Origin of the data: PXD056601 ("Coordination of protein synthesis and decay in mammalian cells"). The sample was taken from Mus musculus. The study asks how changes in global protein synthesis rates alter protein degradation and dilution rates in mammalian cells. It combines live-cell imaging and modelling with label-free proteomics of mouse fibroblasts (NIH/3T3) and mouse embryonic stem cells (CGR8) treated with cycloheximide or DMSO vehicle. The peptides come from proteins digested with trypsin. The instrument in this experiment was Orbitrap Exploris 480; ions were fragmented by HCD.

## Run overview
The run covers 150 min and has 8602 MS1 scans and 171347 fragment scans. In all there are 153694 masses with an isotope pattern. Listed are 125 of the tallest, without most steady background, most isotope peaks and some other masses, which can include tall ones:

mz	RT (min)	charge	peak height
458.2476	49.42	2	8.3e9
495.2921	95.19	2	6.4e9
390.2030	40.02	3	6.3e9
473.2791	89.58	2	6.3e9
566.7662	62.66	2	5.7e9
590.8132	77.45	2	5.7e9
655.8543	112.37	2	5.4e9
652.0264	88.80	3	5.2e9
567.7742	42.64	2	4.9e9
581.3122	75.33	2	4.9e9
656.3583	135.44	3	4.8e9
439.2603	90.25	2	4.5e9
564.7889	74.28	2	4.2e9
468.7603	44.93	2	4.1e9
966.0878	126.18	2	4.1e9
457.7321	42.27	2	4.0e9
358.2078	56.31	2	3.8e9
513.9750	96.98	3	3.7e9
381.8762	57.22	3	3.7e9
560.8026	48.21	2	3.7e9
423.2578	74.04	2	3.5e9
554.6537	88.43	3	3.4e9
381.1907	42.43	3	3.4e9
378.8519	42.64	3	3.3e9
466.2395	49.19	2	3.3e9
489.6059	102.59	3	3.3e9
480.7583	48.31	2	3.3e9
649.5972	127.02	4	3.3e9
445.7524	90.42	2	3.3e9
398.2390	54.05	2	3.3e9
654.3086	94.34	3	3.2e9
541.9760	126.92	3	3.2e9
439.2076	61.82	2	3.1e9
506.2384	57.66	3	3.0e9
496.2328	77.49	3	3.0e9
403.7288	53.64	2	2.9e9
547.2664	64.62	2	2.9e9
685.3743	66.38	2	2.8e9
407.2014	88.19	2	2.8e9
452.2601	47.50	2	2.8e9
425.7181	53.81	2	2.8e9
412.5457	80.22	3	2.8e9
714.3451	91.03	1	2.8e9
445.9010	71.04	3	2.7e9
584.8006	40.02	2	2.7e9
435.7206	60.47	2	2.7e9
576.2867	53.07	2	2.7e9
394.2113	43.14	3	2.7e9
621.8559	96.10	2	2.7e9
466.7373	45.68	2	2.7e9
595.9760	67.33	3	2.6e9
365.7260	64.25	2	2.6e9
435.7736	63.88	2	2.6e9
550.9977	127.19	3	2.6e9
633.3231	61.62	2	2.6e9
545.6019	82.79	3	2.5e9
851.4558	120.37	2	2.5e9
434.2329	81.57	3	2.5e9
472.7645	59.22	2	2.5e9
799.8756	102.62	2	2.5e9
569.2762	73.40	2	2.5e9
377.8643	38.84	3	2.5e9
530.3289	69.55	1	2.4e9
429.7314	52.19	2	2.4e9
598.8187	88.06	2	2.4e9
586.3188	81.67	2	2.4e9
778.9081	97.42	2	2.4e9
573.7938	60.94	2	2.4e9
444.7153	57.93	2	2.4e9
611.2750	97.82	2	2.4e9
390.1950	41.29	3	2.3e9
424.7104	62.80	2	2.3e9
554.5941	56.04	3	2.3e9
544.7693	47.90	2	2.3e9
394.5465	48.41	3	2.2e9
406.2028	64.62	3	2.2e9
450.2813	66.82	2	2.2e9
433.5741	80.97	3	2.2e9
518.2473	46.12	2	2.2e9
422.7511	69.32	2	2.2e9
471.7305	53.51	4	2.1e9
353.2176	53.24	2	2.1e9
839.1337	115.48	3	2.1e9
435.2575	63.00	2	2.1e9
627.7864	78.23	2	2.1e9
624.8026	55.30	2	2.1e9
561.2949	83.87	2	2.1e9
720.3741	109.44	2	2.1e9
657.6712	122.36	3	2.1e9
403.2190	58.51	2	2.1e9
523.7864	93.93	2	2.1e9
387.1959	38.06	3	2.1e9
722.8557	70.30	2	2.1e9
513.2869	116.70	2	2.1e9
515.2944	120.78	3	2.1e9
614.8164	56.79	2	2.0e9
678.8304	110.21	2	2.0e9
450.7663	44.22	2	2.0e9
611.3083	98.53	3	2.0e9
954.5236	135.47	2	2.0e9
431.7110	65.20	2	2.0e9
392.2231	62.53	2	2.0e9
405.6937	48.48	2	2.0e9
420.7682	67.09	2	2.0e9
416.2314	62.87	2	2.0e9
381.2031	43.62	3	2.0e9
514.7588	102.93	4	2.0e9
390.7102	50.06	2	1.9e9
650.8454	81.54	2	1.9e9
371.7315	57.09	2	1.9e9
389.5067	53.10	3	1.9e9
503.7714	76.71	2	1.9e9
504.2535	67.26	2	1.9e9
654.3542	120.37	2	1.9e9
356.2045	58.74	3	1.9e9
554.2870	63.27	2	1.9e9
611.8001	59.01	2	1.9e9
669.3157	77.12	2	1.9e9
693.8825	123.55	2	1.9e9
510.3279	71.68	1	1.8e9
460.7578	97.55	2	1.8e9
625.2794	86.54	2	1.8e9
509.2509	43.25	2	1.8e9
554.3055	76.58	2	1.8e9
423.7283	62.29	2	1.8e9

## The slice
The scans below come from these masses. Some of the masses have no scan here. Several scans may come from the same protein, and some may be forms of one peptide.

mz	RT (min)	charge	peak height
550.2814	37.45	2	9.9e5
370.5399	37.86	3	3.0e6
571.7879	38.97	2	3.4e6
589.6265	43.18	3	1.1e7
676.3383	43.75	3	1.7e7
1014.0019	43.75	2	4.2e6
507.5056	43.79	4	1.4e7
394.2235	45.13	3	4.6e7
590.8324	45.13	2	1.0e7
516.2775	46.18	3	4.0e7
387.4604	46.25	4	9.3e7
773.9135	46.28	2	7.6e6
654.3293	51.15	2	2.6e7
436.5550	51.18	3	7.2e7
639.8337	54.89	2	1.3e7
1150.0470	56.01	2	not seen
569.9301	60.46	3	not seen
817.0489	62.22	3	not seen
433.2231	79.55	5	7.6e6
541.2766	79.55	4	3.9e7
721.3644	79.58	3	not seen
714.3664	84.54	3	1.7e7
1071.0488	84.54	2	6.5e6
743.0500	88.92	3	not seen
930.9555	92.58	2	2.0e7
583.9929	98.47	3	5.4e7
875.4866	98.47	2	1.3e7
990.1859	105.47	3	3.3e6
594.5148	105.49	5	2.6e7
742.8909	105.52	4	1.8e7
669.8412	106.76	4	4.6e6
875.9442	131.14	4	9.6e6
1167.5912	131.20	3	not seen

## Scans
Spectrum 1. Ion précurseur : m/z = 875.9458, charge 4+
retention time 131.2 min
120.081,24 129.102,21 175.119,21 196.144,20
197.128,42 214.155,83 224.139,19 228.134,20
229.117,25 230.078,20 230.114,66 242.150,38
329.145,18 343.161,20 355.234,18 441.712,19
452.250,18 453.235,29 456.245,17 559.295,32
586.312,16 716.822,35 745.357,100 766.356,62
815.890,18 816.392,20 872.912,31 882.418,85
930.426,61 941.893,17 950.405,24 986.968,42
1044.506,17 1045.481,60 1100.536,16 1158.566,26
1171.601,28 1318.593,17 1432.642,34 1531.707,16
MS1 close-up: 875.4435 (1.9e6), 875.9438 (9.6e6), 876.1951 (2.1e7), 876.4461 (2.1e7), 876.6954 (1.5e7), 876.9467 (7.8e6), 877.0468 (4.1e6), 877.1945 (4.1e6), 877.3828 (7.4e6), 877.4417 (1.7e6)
First choice: QLLDFSQKLDINLLDNVVNC(+57.02)LYHGEGAQQR
ID confidence: 99%
What each peak is: 175.119 y1, 559.295 y5, 745.357 y7, 882.418 y8, 441.712 y8++, 1045.481 y9, 1158.566 y10, 1318.593 y11, 1432.642 y12, 716.822 y12++, 1531.707 y13, 766.356 y13++, 815.890 y14++, 872.912 y15++, 930.426 y16++, 986.968 y17++, 1100.536 y19++, 242.150 b2, 355.234 b3, 224.139 b2-H2O, 452.250 b4-H2O, 453.235 b4-NH3, 1171.601 b10-NH3, 214.155 a2, 228.134 int IN, 229.117 int LD, 230.078 int DN, 329.145 int DNV, 343.161 int DIN, 456.245 int LDIN, 120.081 F immonium, 816.392 y14++ isotope

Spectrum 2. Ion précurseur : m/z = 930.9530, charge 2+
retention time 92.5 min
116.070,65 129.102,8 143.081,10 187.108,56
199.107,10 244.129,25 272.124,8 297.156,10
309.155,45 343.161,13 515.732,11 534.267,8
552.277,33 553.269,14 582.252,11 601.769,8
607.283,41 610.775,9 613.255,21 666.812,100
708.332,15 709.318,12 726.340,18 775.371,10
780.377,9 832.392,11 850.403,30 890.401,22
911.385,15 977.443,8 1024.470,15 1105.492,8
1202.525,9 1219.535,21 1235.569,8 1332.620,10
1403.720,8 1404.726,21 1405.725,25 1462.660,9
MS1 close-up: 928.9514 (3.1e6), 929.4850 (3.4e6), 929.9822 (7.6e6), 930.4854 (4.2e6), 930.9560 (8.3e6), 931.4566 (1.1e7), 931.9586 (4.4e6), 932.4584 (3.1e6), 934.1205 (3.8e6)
First choice: AATPPNPSNPADSAGNLVAP
ID confidence: 90%
What each peak is: 116.070 y1, 187.108 y2, 143.081 b2, 244.129 b3, 552.277 b6, 850.403 b9, 1462.660 b16, 534.267 b6-H2O, 832.392 b9-H2O, 309.155 int PPN, 582.252 int PSNPAD, 607.283 int PPNPSN

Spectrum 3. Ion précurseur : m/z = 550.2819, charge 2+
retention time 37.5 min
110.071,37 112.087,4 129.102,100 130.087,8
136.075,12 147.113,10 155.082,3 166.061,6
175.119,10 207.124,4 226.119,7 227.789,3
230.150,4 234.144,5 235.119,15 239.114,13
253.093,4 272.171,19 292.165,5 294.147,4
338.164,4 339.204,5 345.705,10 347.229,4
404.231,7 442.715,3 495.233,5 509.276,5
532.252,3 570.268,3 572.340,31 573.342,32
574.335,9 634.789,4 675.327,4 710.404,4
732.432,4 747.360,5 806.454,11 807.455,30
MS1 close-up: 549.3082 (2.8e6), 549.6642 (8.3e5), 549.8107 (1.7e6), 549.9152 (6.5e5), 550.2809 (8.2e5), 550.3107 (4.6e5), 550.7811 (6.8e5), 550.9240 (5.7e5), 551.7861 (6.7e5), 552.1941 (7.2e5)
First choice: HTAANPTIM(+15.99)K
ID confidence: 90%
What each peak is: 147.113 y1, 294.147 y2, 239.114 b2, 495.233 b5, 129.102 y1-H2O, 130.087 y1-NH3, 230.150 y2-CH4SO, 675.327 b7-H2O, 338.164 b7-H2O++, 110.071 H immonium

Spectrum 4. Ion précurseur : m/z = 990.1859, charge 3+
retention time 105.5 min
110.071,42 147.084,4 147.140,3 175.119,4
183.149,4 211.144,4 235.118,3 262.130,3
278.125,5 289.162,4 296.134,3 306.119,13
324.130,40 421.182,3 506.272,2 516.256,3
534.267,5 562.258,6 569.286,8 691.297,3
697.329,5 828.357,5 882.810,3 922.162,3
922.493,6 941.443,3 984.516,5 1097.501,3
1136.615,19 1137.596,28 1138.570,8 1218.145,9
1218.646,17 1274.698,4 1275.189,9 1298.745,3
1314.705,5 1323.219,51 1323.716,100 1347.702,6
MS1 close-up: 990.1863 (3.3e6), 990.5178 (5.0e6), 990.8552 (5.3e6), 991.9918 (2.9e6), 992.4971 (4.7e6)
First choice: EGHPIYPQLRPGYIPIPVLHEGSENR
ID confidence: 90%
What each peak is: 175.119 y1, 289.162 y2, 562.258 y5, 691.297 y6, 828.357 y7, 941.443 y8, 569.286 y10++, 1347.702 y12, 1136.615 y20++, 1218.145 y21++, 1323.219 y23++, 324.130 b3, 421.182 b4, 534.267 b5, 697.329 b6, 1314.705 y23-NH3++, 306.119 b3-H2O, 516.256 b5-H2O, 296.134 a3, 506.272 a5, 984.516 parent-NH3+++, 183.149 int PI-CO, 211.144 int PI, 235.118 int HP, 110.071 H immonium, 1218.646 y21++ isotope, 1323.716 y23++ isotope

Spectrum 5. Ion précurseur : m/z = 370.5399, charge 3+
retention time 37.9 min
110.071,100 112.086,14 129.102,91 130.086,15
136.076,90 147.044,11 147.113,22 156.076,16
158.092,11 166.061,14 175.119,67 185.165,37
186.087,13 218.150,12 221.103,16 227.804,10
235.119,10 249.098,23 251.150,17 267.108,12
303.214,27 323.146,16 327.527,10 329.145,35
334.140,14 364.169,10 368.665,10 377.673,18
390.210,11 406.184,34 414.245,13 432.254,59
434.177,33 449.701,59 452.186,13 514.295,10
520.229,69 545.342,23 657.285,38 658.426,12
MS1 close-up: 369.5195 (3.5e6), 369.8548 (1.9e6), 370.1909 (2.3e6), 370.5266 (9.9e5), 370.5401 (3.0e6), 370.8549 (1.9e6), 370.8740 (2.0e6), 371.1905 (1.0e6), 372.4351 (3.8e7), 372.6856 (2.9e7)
First choice: EHGQLLEKR
ID confidence: 99%
What each peak is: 175.119 y1, 303.214 y2, 432.254 y3, 545.342 y4, 658.426 y5, 327.527 y8+++, 267.108 b2, 452.186 b4, 158.092 y1-NH3, 414.245 y3-H2O, 249.098 b2-H2O, 434.177 b4-H2O, 323.146 int HGQ, 110.071 H immonium, 112.086 R-NH3 immonium

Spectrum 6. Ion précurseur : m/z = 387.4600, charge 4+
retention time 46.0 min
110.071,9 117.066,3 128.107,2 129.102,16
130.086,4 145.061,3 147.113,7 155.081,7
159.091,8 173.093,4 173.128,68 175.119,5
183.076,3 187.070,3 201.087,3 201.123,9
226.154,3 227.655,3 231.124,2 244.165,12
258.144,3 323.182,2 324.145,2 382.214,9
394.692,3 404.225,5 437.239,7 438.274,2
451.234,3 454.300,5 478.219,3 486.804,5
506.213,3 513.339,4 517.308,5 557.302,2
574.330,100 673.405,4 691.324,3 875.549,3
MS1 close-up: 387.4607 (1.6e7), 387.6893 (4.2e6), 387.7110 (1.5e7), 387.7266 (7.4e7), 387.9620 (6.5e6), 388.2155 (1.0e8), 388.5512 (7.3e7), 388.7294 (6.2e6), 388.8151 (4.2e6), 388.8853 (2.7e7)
First choice: SGEAETPPKHPGVLK
ID confidence: 90%
What each peak is: 147.113 y1, 513.339 y5, 875.549 y8, 438.274 y8++, 486.804 y9++, 145.061 b2, 129.102 y1-H2O, 130.086 y1-NH3, 117.066 a2, 110.071 H immonium

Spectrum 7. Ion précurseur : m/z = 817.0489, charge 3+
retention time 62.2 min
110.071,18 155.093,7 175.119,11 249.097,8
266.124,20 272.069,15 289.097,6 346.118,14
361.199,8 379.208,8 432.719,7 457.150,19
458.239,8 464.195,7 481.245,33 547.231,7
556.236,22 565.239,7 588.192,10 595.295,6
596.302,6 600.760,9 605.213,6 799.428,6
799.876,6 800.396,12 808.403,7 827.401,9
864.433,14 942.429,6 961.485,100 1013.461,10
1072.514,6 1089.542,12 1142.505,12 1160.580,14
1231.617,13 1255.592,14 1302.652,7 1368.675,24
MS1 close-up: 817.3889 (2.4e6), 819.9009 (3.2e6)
First choice: QC(+57.02)GQMPATATTAAAQPPTAHGPER
ID confidence: 99%
What each peak is: 175.119 y1, 458.239 y4, 595.295 y5, 864.433 y8, 432.719 y8++, 961.485 y9, 481.245 y9++, 1089.542 y10, 1160.580 y11, 1231.617 y12, 1302.652 y13, 289.097 b2, 346.118 b3, 605.213 b5, 1072.514 y10-NH3, 272.069 b2-NH3, 457.150 b4-NH3, 588.192 b5-NH3, 110.071 H immonium
Probable second peptide in the scan: HQLLEADISAHEDR, charge 2, m/z 817.40; its peaks: 266.124 b2, 379.208 b3, 827.401 y7, 942.429 y8, 1013.461 y9, 1142.505 y10, 1255.592 y11, 1368.675 y12

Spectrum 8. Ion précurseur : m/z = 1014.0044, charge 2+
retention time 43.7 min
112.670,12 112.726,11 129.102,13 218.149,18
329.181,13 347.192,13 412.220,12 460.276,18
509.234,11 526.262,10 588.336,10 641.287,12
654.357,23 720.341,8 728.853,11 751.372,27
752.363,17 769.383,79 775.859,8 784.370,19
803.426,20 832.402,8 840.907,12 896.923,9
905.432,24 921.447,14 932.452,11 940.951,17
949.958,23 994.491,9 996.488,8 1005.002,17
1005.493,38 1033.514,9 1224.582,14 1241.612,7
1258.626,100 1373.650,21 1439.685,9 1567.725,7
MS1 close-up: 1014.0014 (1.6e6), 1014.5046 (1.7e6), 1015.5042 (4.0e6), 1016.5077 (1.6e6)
First choice: KGPENKDPQTESQQLEAK
ID confidence: 99%
What each peak is: 218.149 y2, 347.192 y3, 460.276 y4, 588.336 y5, 803.426 y7, 1033.514 y9, 1258.626 y11, 1373.650 y12, 751.372 y13++, 921.447 y16++, 949.958 y17++, 412.220 b4, 526.262 b5, 654.357 b6, 769.383 b7, 994.491 b9, 1224.582 b11, 1439.685 b13, 720.341 b13++, 1567.725 b14, 784.370 b14++, 840.907 b15++, 905.432 b16++, 940.951 b17++, 129.102 y1-H2O, 329.181 y3-H2O, 509.234 b5-NH3, 752.363 b7-NH3, 775.859 b14-NH3++, 832.402 b15-NH3++, 896.923 b16-NH3++, 1005.002 parent-H2O++, 1005.493 parent-NH3++

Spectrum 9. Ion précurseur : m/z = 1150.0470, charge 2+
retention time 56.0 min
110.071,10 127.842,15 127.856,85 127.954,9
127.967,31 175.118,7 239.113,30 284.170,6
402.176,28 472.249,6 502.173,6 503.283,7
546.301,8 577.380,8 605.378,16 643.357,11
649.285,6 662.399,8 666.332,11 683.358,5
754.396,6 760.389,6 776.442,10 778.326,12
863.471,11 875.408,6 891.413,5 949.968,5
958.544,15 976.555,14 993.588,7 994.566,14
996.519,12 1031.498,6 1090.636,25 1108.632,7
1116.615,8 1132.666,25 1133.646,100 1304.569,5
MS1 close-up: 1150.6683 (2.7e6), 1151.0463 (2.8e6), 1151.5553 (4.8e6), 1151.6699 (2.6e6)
First choice: THYPAQQGEYQPQQPVYHK
ID confidence: 90%
What each peak is: 284.170 y2, 546.301 y4, 643.357 y5, 996.519 y8, 239.113 b2, 402.176 b3, 110.071 H immonium

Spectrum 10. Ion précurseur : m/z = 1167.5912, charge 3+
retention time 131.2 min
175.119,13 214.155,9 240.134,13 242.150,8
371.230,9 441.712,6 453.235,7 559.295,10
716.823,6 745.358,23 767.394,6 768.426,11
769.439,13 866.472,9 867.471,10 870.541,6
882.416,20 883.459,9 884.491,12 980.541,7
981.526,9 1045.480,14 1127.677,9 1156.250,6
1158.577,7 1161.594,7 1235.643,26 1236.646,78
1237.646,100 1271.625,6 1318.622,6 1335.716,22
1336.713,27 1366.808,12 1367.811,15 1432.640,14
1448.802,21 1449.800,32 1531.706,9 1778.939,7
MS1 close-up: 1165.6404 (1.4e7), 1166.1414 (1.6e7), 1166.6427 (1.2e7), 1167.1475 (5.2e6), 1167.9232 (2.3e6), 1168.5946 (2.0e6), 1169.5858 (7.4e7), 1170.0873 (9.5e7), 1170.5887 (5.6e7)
The same neutral mass as scan 1, at another charge and at about the same time. Recurring here: scan 1's y5, y7, y8, y8++, y9, y12, y12++ and y13.
First choice: QLLDFSQKLDINLLDNVVNC(+57.02)LYHGEGAQQR
ID confidence: 90%
What each peak is: 175.119 y1, 559.295 y5, 745.358 y7, 882.416 y8, 441.712 y8++, 1045.480 y9, 1432.640 y12, 716.823 y12++, 1531.706 y13, 242.150 b2, 453.235 b4-NH3, 214.155 a2, 1161.594 parent-H2O+++

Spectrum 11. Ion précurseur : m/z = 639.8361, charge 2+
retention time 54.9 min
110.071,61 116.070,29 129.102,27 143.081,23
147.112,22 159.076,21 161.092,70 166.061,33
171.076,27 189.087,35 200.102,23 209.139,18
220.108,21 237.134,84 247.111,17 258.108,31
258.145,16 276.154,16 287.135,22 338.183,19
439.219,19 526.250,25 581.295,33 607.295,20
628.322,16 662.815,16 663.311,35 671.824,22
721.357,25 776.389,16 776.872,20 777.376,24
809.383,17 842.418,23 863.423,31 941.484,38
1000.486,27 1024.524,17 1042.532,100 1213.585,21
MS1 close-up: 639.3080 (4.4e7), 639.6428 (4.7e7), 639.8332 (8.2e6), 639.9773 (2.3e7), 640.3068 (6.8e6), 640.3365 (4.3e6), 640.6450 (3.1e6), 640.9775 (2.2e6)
First choice: VHTVVDRPQPM
ID confidence: 99%
What each peak is: 247.111 y2, 628.322 y5, 842.418 y7, 941.484 y8, 1042.532 y9, 237.134 b2, 338.183 b3, 1024.524 y9-H2O, 581.295 y10-H2O++, 209.139 a2, 110.071 H immonium

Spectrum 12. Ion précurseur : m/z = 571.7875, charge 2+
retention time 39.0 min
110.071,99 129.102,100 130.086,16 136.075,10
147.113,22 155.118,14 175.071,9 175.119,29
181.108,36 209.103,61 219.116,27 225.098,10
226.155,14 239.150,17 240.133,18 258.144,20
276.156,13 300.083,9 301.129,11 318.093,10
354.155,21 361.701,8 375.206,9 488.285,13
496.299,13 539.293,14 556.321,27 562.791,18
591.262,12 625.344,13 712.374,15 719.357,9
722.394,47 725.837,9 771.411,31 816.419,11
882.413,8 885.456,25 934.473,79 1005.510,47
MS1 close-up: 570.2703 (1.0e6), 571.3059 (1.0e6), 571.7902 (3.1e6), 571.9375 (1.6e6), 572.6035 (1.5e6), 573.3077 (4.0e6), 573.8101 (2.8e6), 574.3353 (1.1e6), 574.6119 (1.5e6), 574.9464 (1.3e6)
First choice: HAYSQPGVQR
ID confidence: 99%
What each peak is: 175.119 y1, 556.321 y5, 771.411 y7, 934.473 y8, 1005.510 y9, 209.103 b2, 539.293 y5-NH3, 354.155 b3-H2O, 181.108 a2, 110.071 H immonium, 136.075 Y immonium

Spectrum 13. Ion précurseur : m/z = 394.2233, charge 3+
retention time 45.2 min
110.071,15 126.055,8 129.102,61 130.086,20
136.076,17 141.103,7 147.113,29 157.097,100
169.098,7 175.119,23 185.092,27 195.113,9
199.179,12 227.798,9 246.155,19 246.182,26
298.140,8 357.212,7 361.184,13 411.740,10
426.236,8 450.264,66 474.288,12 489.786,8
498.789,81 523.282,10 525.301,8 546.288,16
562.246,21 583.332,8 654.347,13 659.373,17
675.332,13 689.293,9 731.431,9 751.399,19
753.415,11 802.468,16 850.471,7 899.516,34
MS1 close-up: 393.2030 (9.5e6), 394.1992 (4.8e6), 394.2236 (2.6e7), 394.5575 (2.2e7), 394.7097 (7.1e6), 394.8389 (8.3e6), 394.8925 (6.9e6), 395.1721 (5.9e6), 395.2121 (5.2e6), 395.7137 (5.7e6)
First choice: SPPPAEKVEVK
ID confidence: 99%
What each peak is: 147.113 y1, 246.182 y2, 474.288 y4, 731.431 y6, 802.468 y7, 899.516 y8, 450.264 y8++, 498.789 y9++, 185.092 b2, 129.102 y1-H2O, 130.086 y1-NH3, 357.212 y3-H2O, 489.786 y9-H2O++, 361.184 b4-H2O, 157.097 a2, 141.103 int PA-CO, 169.098 int PA, 195.113 int PP, 298.140 int PAE, 426.236 int PAEK, 525.301 int PAEKV, 654.347 int PAEKVE

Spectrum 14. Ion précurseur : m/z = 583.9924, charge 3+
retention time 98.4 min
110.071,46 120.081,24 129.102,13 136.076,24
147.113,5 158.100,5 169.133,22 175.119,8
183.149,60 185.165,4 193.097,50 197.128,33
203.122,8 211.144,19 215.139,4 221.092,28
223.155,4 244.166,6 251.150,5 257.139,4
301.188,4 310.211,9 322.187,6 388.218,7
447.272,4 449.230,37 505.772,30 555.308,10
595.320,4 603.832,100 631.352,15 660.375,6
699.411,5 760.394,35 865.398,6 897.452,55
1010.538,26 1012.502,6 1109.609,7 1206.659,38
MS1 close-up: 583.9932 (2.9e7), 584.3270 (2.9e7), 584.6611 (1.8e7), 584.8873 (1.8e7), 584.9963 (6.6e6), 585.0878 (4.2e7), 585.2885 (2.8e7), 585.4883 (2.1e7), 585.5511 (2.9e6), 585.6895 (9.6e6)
First choice: GYIPIPVIHEQNITR
ID confidence: 99%
What each peak is: 175.119 y1, 631.352 y5, 760.394 y6, 897.452 y7, 449.230 y7++, 1010.538 y8, 505.772 y8++, 1109.609 y9, 555.308 y9++, 1206.659 y10, 603.832 y10++, 660.375 y11++, 221.092 b2, 595.320 y10-NH3++, 193.097 a2, 169.133 int PV-CO, 183.149 int IP-CO, 197.128 int PV, 211.144 int IP, 215.139 int IT, 223.155 int IH-CO, 251.150 int IH, 310.211 int IPV, 447.272 int PVIH, 110.071 H immonium, 136.076 Y immonium

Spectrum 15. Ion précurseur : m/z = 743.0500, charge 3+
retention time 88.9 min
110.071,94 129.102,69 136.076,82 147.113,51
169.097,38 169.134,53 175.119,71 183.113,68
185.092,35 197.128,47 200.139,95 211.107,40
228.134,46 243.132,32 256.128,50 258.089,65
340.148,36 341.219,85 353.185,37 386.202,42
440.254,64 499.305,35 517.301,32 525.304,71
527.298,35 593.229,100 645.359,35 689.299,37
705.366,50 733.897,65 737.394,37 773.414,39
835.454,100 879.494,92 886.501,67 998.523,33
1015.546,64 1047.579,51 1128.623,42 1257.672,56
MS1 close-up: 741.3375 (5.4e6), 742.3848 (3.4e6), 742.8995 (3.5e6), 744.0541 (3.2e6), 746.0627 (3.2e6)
First choice: VSSAPIPC(+57.02)PSPSPAPSAVPSPPK
ID confidence: 60%
What each peak is: 147.113 y1, 341.219 y3, 525.304 y5, 879.494 y9, 440.254 y9++, 1047.579 y11, 129.102 y1-H2O, 169.097 b2-H2O, 256.128 b3-H2O, 353.185 int PSPA
Probable second peptide in the scan: QVELELQQIEQK, charge 2, m/z 742.89; its peaks: 228.134 b2, 517.301 y4, 645.359 y5, 773.414 y6, 886.501 y7, 1015.546 y8, 1128.623 y9, 1257.672 y10

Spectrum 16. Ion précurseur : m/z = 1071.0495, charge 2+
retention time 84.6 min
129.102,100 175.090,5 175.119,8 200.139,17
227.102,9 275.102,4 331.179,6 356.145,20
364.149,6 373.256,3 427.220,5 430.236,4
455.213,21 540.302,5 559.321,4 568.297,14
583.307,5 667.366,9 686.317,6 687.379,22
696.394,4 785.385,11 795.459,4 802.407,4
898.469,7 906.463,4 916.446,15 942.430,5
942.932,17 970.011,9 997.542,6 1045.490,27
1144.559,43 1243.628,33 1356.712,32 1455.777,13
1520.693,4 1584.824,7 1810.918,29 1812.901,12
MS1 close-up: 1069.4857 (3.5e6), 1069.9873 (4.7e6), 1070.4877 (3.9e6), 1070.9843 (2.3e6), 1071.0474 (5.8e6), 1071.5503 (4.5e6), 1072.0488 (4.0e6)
First choice: MAKPEEVLVVENDQGEVVR
ID confidence: 99%
What each peak is: 175.119 y1, 373.256 y3, 559.321 y5, 687.379 y6, 802.407 y7, 916.446 y8, 1045.490 y9, 1144.559 y10, 1243.628 y11, 1356.712 y12, 1455.777 y13, 1584.824 y14, 1810.918 y16, 970.011 y17++, 331.179 b3, 686.317 b6, 785.385 b7, 898.469 b8, 997.542 b9, 175.090 a2, 200.139 int AK, 227.102 int PE, 356.145 int PEE, 455.213 int PEEV, 568.297 int PEEVL, 667.366 int PEEVLV

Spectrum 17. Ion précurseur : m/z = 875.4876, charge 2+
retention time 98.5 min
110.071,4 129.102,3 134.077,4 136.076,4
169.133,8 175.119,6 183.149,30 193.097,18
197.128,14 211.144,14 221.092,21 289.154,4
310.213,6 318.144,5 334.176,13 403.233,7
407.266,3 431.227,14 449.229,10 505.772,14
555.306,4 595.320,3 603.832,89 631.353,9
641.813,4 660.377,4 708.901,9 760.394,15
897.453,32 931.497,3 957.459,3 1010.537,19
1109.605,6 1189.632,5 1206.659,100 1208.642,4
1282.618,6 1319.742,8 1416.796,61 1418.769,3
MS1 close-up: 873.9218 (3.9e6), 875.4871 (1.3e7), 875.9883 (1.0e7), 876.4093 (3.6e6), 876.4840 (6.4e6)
Same neutral mass as scan 14, in a different charge state and at about the same time. Shared peaks include that scan's y7++, y8, y8++, y9, y9++, y10, y10++ and y11++.
First choice: GYIPIPVIHEQNITR
ID confidence: 99%
What each peak is: 175.119 y1, 631.353 y5, 760.394 y6, 897.453 y7, 449.229 y7++, 1010.537 y8, 505.772 y8++, 1109.605 y9, 555.306 y9++, 1206.659 y10, 603.832 y10++, 1319.742 y11, 660.377 y11++, 1416.796 y12, 708.901 y12++, 221.092 b2, 334.176 b3, 431.227 b4, 1189.632 y10-NH3, 595.320 y10-NH3++, 193.097 a2, 403.233 a4, 169.133 int PV-CO, 183.149 int IP-CO, 197.128 int PV, 211.144 int IP, 310.213 int IPV, 407.266 int PIPV, 110.071 H immonium, 136.076 Y immonium

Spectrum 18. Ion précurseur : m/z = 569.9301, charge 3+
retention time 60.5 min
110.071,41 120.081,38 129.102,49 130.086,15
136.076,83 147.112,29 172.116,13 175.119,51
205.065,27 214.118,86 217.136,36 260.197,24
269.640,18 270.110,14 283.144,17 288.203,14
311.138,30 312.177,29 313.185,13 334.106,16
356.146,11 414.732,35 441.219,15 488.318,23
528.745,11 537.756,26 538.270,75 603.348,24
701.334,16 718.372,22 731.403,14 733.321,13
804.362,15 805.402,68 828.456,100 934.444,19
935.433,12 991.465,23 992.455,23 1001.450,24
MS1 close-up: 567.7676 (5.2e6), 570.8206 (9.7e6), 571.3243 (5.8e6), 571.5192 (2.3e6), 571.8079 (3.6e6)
First choice: MINKDFEEYPEHR
ID confidence: 85%
What each peak is: 175.119 y1, 312.177 y2, 441.219 y3, 538.270 y4, 269.640 y4++, 701.334 y5, 217.136 a2, 110.071 H immonium, 120.081 F immonium, 136.076 Y immonium

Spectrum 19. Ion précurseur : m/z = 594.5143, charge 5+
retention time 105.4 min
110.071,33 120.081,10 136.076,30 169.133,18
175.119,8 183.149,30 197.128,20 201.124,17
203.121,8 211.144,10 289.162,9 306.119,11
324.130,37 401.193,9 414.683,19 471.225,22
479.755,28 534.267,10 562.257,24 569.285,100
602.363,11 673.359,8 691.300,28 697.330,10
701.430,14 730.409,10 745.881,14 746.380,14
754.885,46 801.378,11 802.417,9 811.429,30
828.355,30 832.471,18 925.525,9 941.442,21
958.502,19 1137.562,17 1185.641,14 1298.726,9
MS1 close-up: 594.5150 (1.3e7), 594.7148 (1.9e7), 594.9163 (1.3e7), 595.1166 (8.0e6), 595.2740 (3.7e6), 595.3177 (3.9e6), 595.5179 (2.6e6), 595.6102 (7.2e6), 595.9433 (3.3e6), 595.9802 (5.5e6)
The same neutral mass as scan 4, in a different charge state and at about the same time. Shared peaks include that scan's b6, y1, y2, y5, y6, y7, y8 and y10++.
First choice: EGHPIYPQLRPGYIPIPVLHEGSENR
ID confidence: 99%
What each peak is: 175.119 y1, 289.162 y2, 562.257 y5, 691.300 y6, 828.355 y7, 414.683 y7++, 941.442 y8, 471.225 y8++, 1137.562 y10, 569.285 y10++, 324.130 b3, 534.267 b5, 697.330 b6, 673.359 b12++, 754.885 b13++, 811.429 b14++, 958.502 y17-H2O++, 306.119 b3-H2O, 745.881 b13-H2O++, 802.417 b14-H2O++, 169.133 int PV-CO, 183.149 int PI-CO, 197.128 int PV, 211.144 int PI, 110.071 H immonium, 136.076 Y immonium, 746.380 b13-H2O++ isotope

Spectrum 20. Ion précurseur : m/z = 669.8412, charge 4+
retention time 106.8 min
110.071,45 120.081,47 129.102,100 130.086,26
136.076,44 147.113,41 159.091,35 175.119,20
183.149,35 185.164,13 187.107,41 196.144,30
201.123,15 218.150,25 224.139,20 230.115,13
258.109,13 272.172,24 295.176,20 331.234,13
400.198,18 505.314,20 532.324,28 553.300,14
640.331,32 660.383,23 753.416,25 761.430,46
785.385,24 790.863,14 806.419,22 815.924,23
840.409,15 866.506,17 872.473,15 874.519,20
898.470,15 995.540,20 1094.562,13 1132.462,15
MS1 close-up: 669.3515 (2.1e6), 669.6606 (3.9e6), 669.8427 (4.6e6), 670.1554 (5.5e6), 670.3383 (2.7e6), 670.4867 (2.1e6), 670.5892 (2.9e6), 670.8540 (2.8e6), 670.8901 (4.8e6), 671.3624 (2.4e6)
Relative to scan 16, this peptide measures about 535.25 Da heavier. The peaks in common include that scan's b7 and b8. Shifted by that mass: scan 16's y5 to 1094.562 (y9 here).
First choice: MAKPEEVLVVENDQGEVVREFMK
ID confidence: 90%
What each peak is: 147.113 y1, 1094.562 y9, 790.863 y13++, 840.409 y14++, 785.385 b7, 898.470 b8, 129.102 y1-H2O, 130.086 y1-NH3, 120.081 F immonium

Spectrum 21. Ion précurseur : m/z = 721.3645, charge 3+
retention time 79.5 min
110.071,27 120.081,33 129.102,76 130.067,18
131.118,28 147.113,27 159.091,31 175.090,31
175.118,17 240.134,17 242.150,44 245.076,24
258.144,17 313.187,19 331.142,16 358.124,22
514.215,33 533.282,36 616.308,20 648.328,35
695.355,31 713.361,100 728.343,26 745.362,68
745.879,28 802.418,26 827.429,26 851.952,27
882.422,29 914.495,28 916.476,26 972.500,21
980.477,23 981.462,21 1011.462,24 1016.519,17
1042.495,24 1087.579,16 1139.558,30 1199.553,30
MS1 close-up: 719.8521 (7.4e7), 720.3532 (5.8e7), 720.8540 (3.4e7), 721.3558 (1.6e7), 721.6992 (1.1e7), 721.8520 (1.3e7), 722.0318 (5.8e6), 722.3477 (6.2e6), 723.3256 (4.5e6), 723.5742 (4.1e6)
First choice: MAQEVLTHLKEHPDAWTR
ID confidence: 99%
What each peak is: 175.118 y1, 533.282 y4, 745.362 y6, 882.422 y7, 1011.462 y8, 1139.558 y9, 695.355 y11++, 745.879 y12++, 802.418 y13++, 851.952 y14++, 916.476 y15++, 331.142 b3, 175.090 a2, 240.134 int KE-H2O, 258.144 int KE, 110.071 H immonium, 159.091 W immonium

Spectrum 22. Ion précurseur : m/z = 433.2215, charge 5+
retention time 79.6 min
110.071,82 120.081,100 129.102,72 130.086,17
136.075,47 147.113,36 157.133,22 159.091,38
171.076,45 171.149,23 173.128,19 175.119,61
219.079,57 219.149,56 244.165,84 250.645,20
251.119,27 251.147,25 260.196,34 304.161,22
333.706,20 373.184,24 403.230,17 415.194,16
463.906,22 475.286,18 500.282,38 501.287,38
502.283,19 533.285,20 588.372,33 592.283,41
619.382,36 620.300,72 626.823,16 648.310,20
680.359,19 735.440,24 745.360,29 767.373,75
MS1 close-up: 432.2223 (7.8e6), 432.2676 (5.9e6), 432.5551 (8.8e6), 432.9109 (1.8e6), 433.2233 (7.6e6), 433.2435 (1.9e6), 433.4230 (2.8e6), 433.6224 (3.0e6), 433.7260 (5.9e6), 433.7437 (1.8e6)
Same neutral mass as scan 21, at another charge and at about the same time. Recurring here: that scan's y1, y4 and y6.
First choice: MAQEVLTHLKEHPDAWTR
ID confidence: 90%
What each peak is: 175.119 y1, 533.285 y4, 648.310 y5, 745.360 y6, 373.184 y6++, 626.823 y10++, 463.906 y11+++, 110.071 H immonium, 159.091 W immonium

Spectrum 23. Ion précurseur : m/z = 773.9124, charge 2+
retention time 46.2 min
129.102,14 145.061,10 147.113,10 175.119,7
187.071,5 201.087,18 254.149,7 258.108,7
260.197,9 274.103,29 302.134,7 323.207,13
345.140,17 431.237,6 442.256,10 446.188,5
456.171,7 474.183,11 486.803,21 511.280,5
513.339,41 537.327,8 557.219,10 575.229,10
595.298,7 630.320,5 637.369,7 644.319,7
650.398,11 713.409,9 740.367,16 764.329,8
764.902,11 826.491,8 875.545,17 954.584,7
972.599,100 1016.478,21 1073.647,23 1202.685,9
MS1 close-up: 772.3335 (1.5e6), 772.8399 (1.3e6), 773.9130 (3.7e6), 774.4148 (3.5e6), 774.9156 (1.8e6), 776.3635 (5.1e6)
The same neutral mass as scan 6, at another charge and at about the same time. Shared peaks include scan 6's b2, y1, y5, y8 and y9++.
First choice: SGEAETPPKHPGVLK
ID confidence: 99%
What each peak is: 147.113 y1, 260.197 y2, 513.339 y5, 650.398 y6, 875.545 y8, 972.599 y9, 486.803 y9++, 1073.647 y10, 537.327 y10++, 1202.685 y11, 637.369 y12++, 145.061 b2, 274.103 b3, 345.140 b4, 474.183 b5, 575.229 b6, 644.319 b13++, 129.102 y1-H2O, 456.171 b5-H2O, 557.219 b6-H2O, 1016.478 b10-H2O, 446.188 a5, 764.902 parent-H2O++, 187.071 int GE, 201.087 int EA, 254.149 int PGV, 258.108 int GEA, 302.134 int AET, 323.207 int PPK

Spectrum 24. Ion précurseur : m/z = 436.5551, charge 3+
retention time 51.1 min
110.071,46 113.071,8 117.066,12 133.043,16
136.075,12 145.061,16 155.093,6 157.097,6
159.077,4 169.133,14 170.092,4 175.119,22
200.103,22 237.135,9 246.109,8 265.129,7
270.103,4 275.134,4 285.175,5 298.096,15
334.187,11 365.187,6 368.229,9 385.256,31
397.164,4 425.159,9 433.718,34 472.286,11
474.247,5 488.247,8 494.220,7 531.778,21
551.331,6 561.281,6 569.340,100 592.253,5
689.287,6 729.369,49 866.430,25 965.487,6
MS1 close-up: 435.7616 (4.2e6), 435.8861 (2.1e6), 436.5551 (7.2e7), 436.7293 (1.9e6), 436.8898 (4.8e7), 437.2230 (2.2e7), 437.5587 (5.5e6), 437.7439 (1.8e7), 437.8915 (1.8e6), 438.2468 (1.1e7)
First choice: SGTPVHC(+57.02)PSPIR
ID confidence: 99%
What each peak is: 175.119 y1, 385.256 y3, 472.286 y4, 569.340 y5, 285.175 y5++, 729.369 y6, 365.187 y6++, 866.430 y7, 433.718 y7++, 531.778 y9++, 145.061 b2, 246.109 b3, 368.229 y3-NH3, 551.331 y5-H2O, 474.247 y8-H2O++, 561.281 b6-H2O, 117.066 a2, 159.077 int GT, 237.135 int VH, 270.103 int HC(+57.02)-CO, 298.096 int HC(+57.02), 334.187 int PVH, 397.164 int VHC(+57.02), 494.220 int PVHC(+57.02), 110.071 H immonium, 133.043 C(cam) immonium

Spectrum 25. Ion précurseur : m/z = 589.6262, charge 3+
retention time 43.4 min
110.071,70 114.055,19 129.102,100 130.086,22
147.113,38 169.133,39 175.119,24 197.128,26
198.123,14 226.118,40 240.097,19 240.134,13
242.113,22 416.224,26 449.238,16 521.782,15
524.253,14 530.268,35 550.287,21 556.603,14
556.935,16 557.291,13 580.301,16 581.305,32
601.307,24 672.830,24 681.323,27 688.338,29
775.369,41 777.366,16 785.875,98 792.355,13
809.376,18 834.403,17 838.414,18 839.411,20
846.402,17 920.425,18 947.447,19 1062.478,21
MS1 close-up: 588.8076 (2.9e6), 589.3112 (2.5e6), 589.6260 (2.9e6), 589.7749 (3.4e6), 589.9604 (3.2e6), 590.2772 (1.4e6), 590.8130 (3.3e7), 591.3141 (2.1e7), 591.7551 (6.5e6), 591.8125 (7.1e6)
First choice: VPPEGPKDTASSANGPSR
ID confidence: 99%
What each peak is: 175.119 y1, 416.224 y4, 530.268 y5, 601.307 y6, 688.338 y7, 775.369 y8, 846.402 y9, 947.447 y10, 1062.478 y11, 672.830 y14++, 785.875 y16++, 524.253 y16+++, 834.403 y17++, 556.603 y17+++, 197.128 b2, 777.366 y16-NH3++, 169.133 a2, 242.113 int GPS, 556.935 y17+++ isotope

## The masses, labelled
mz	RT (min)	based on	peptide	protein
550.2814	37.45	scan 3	HTAANPTIM(+15.99)K	Samd4a
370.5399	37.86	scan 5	EHGQLLEKR	Xpo1
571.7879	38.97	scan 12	HAYSQPGVQR	Bag3
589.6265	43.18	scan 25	VPPEGPKDTASSANGPSR	Bag3
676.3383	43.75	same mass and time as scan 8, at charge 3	KGPENKDPQTESQQLEAK	Bag3
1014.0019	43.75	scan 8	KGPENKDPQTESQQLEAK	Bag3
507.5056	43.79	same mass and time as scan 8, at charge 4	KGPENKDPQTESQQLEAK	Bag3
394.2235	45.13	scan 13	SPPPAEKVEVK	Bag3
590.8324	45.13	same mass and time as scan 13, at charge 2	SPPPAEKVEVK	Bag3
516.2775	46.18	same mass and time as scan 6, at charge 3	SGEAETPPKHPGVLK	Bag3
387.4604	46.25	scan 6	SGEAETPPKHPGVLK	Bag3
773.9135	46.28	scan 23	SGEAETPPKHPGVLK	Bag3
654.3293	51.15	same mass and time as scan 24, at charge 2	SGTPVHC(+57.02)PSPIR	Bag3
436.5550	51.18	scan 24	SGTPVHC(+57.02)PSPIR	Bag3
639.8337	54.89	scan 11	VHTVVDRPQPM	Bag3
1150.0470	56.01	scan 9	THYPAQQGEYQPQQPVYHK	Bag3
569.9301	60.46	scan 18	MINKDFEEYPEHR	Xpo1
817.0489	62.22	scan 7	QC(+57.02)GQMPATATTAAAQPPTAHGPER	Bag3
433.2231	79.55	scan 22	MAQEVLTHLKEHPDAWTR	Xpo1
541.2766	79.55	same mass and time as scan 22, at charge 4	MAQEVLTHLKEHPDAWTR	Xpo1
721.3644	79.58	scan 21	MAQEVLTHLKEHPDAWTR	Xpo1
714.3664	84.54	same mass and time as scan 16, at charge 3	MAKPEEVLVVENDQGEVVR	Xpo1
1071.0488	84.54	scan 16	MAKPEEVLVVENDQGEVVR	Xpo1
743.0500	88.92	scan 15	VSSAPIPC(+57.02)PSPSPAPSAVPSPPK (uncertain)	Bag3, if the peptide is right
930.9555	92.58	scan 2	AATPPNPSNPADSAGNLVAP	Bag3
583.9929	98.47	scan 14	GYIPIPVIHEQNITR	Bag3
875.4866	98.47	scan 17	GYIPIPVIHEQNITR	Bag3
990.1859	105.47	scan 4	EGHPIYPQLRPGYIPIPVLHEGSENR	Bag3
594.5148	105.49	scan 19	EGHPIYPQLRPGYIPIPVLHEGSENR	Bag3
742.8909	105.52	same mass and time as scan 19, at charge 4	EGHPIYPQLRPGYIPIPVLHEGSENR	Bag3
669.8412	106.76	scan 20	MAKPEEVLVVENDQGEVVREFMK	Xpo1
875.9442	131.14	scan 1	QLLDFSQKLDINLLDNVVNC(+57.02)LYHGEGAQQR	Xpo1
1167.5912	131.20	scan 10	QLLDFSQKLDINLLDNVVNC(+57.02)LYHGEGAQQR	Xpo1

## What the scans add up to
- Scans 1, 5, 10, 16, 18, 20, 21 and 22: 6 peptides of Exportin-1 (Xpo1, Q6P5F9). These scans cover residues 15-62, 332-340, 424-446 and 833-845 of its 1071 residues.
- Scans 2, 4, 6, 7, 8, 9, 11, 12, 13, 14, 17, 19, 23, 24 and 25: 12 peptides of BAG family molecular chaperone regulator 3 (Bag3, Q9JLV1). These scans cover residues 56-73, 83-108, 114-123, 153-176, 210-224, 237-255, 289-311, 360-370, 415-429 and 540-577 of its 577 residues. Scan 15 may belong here too.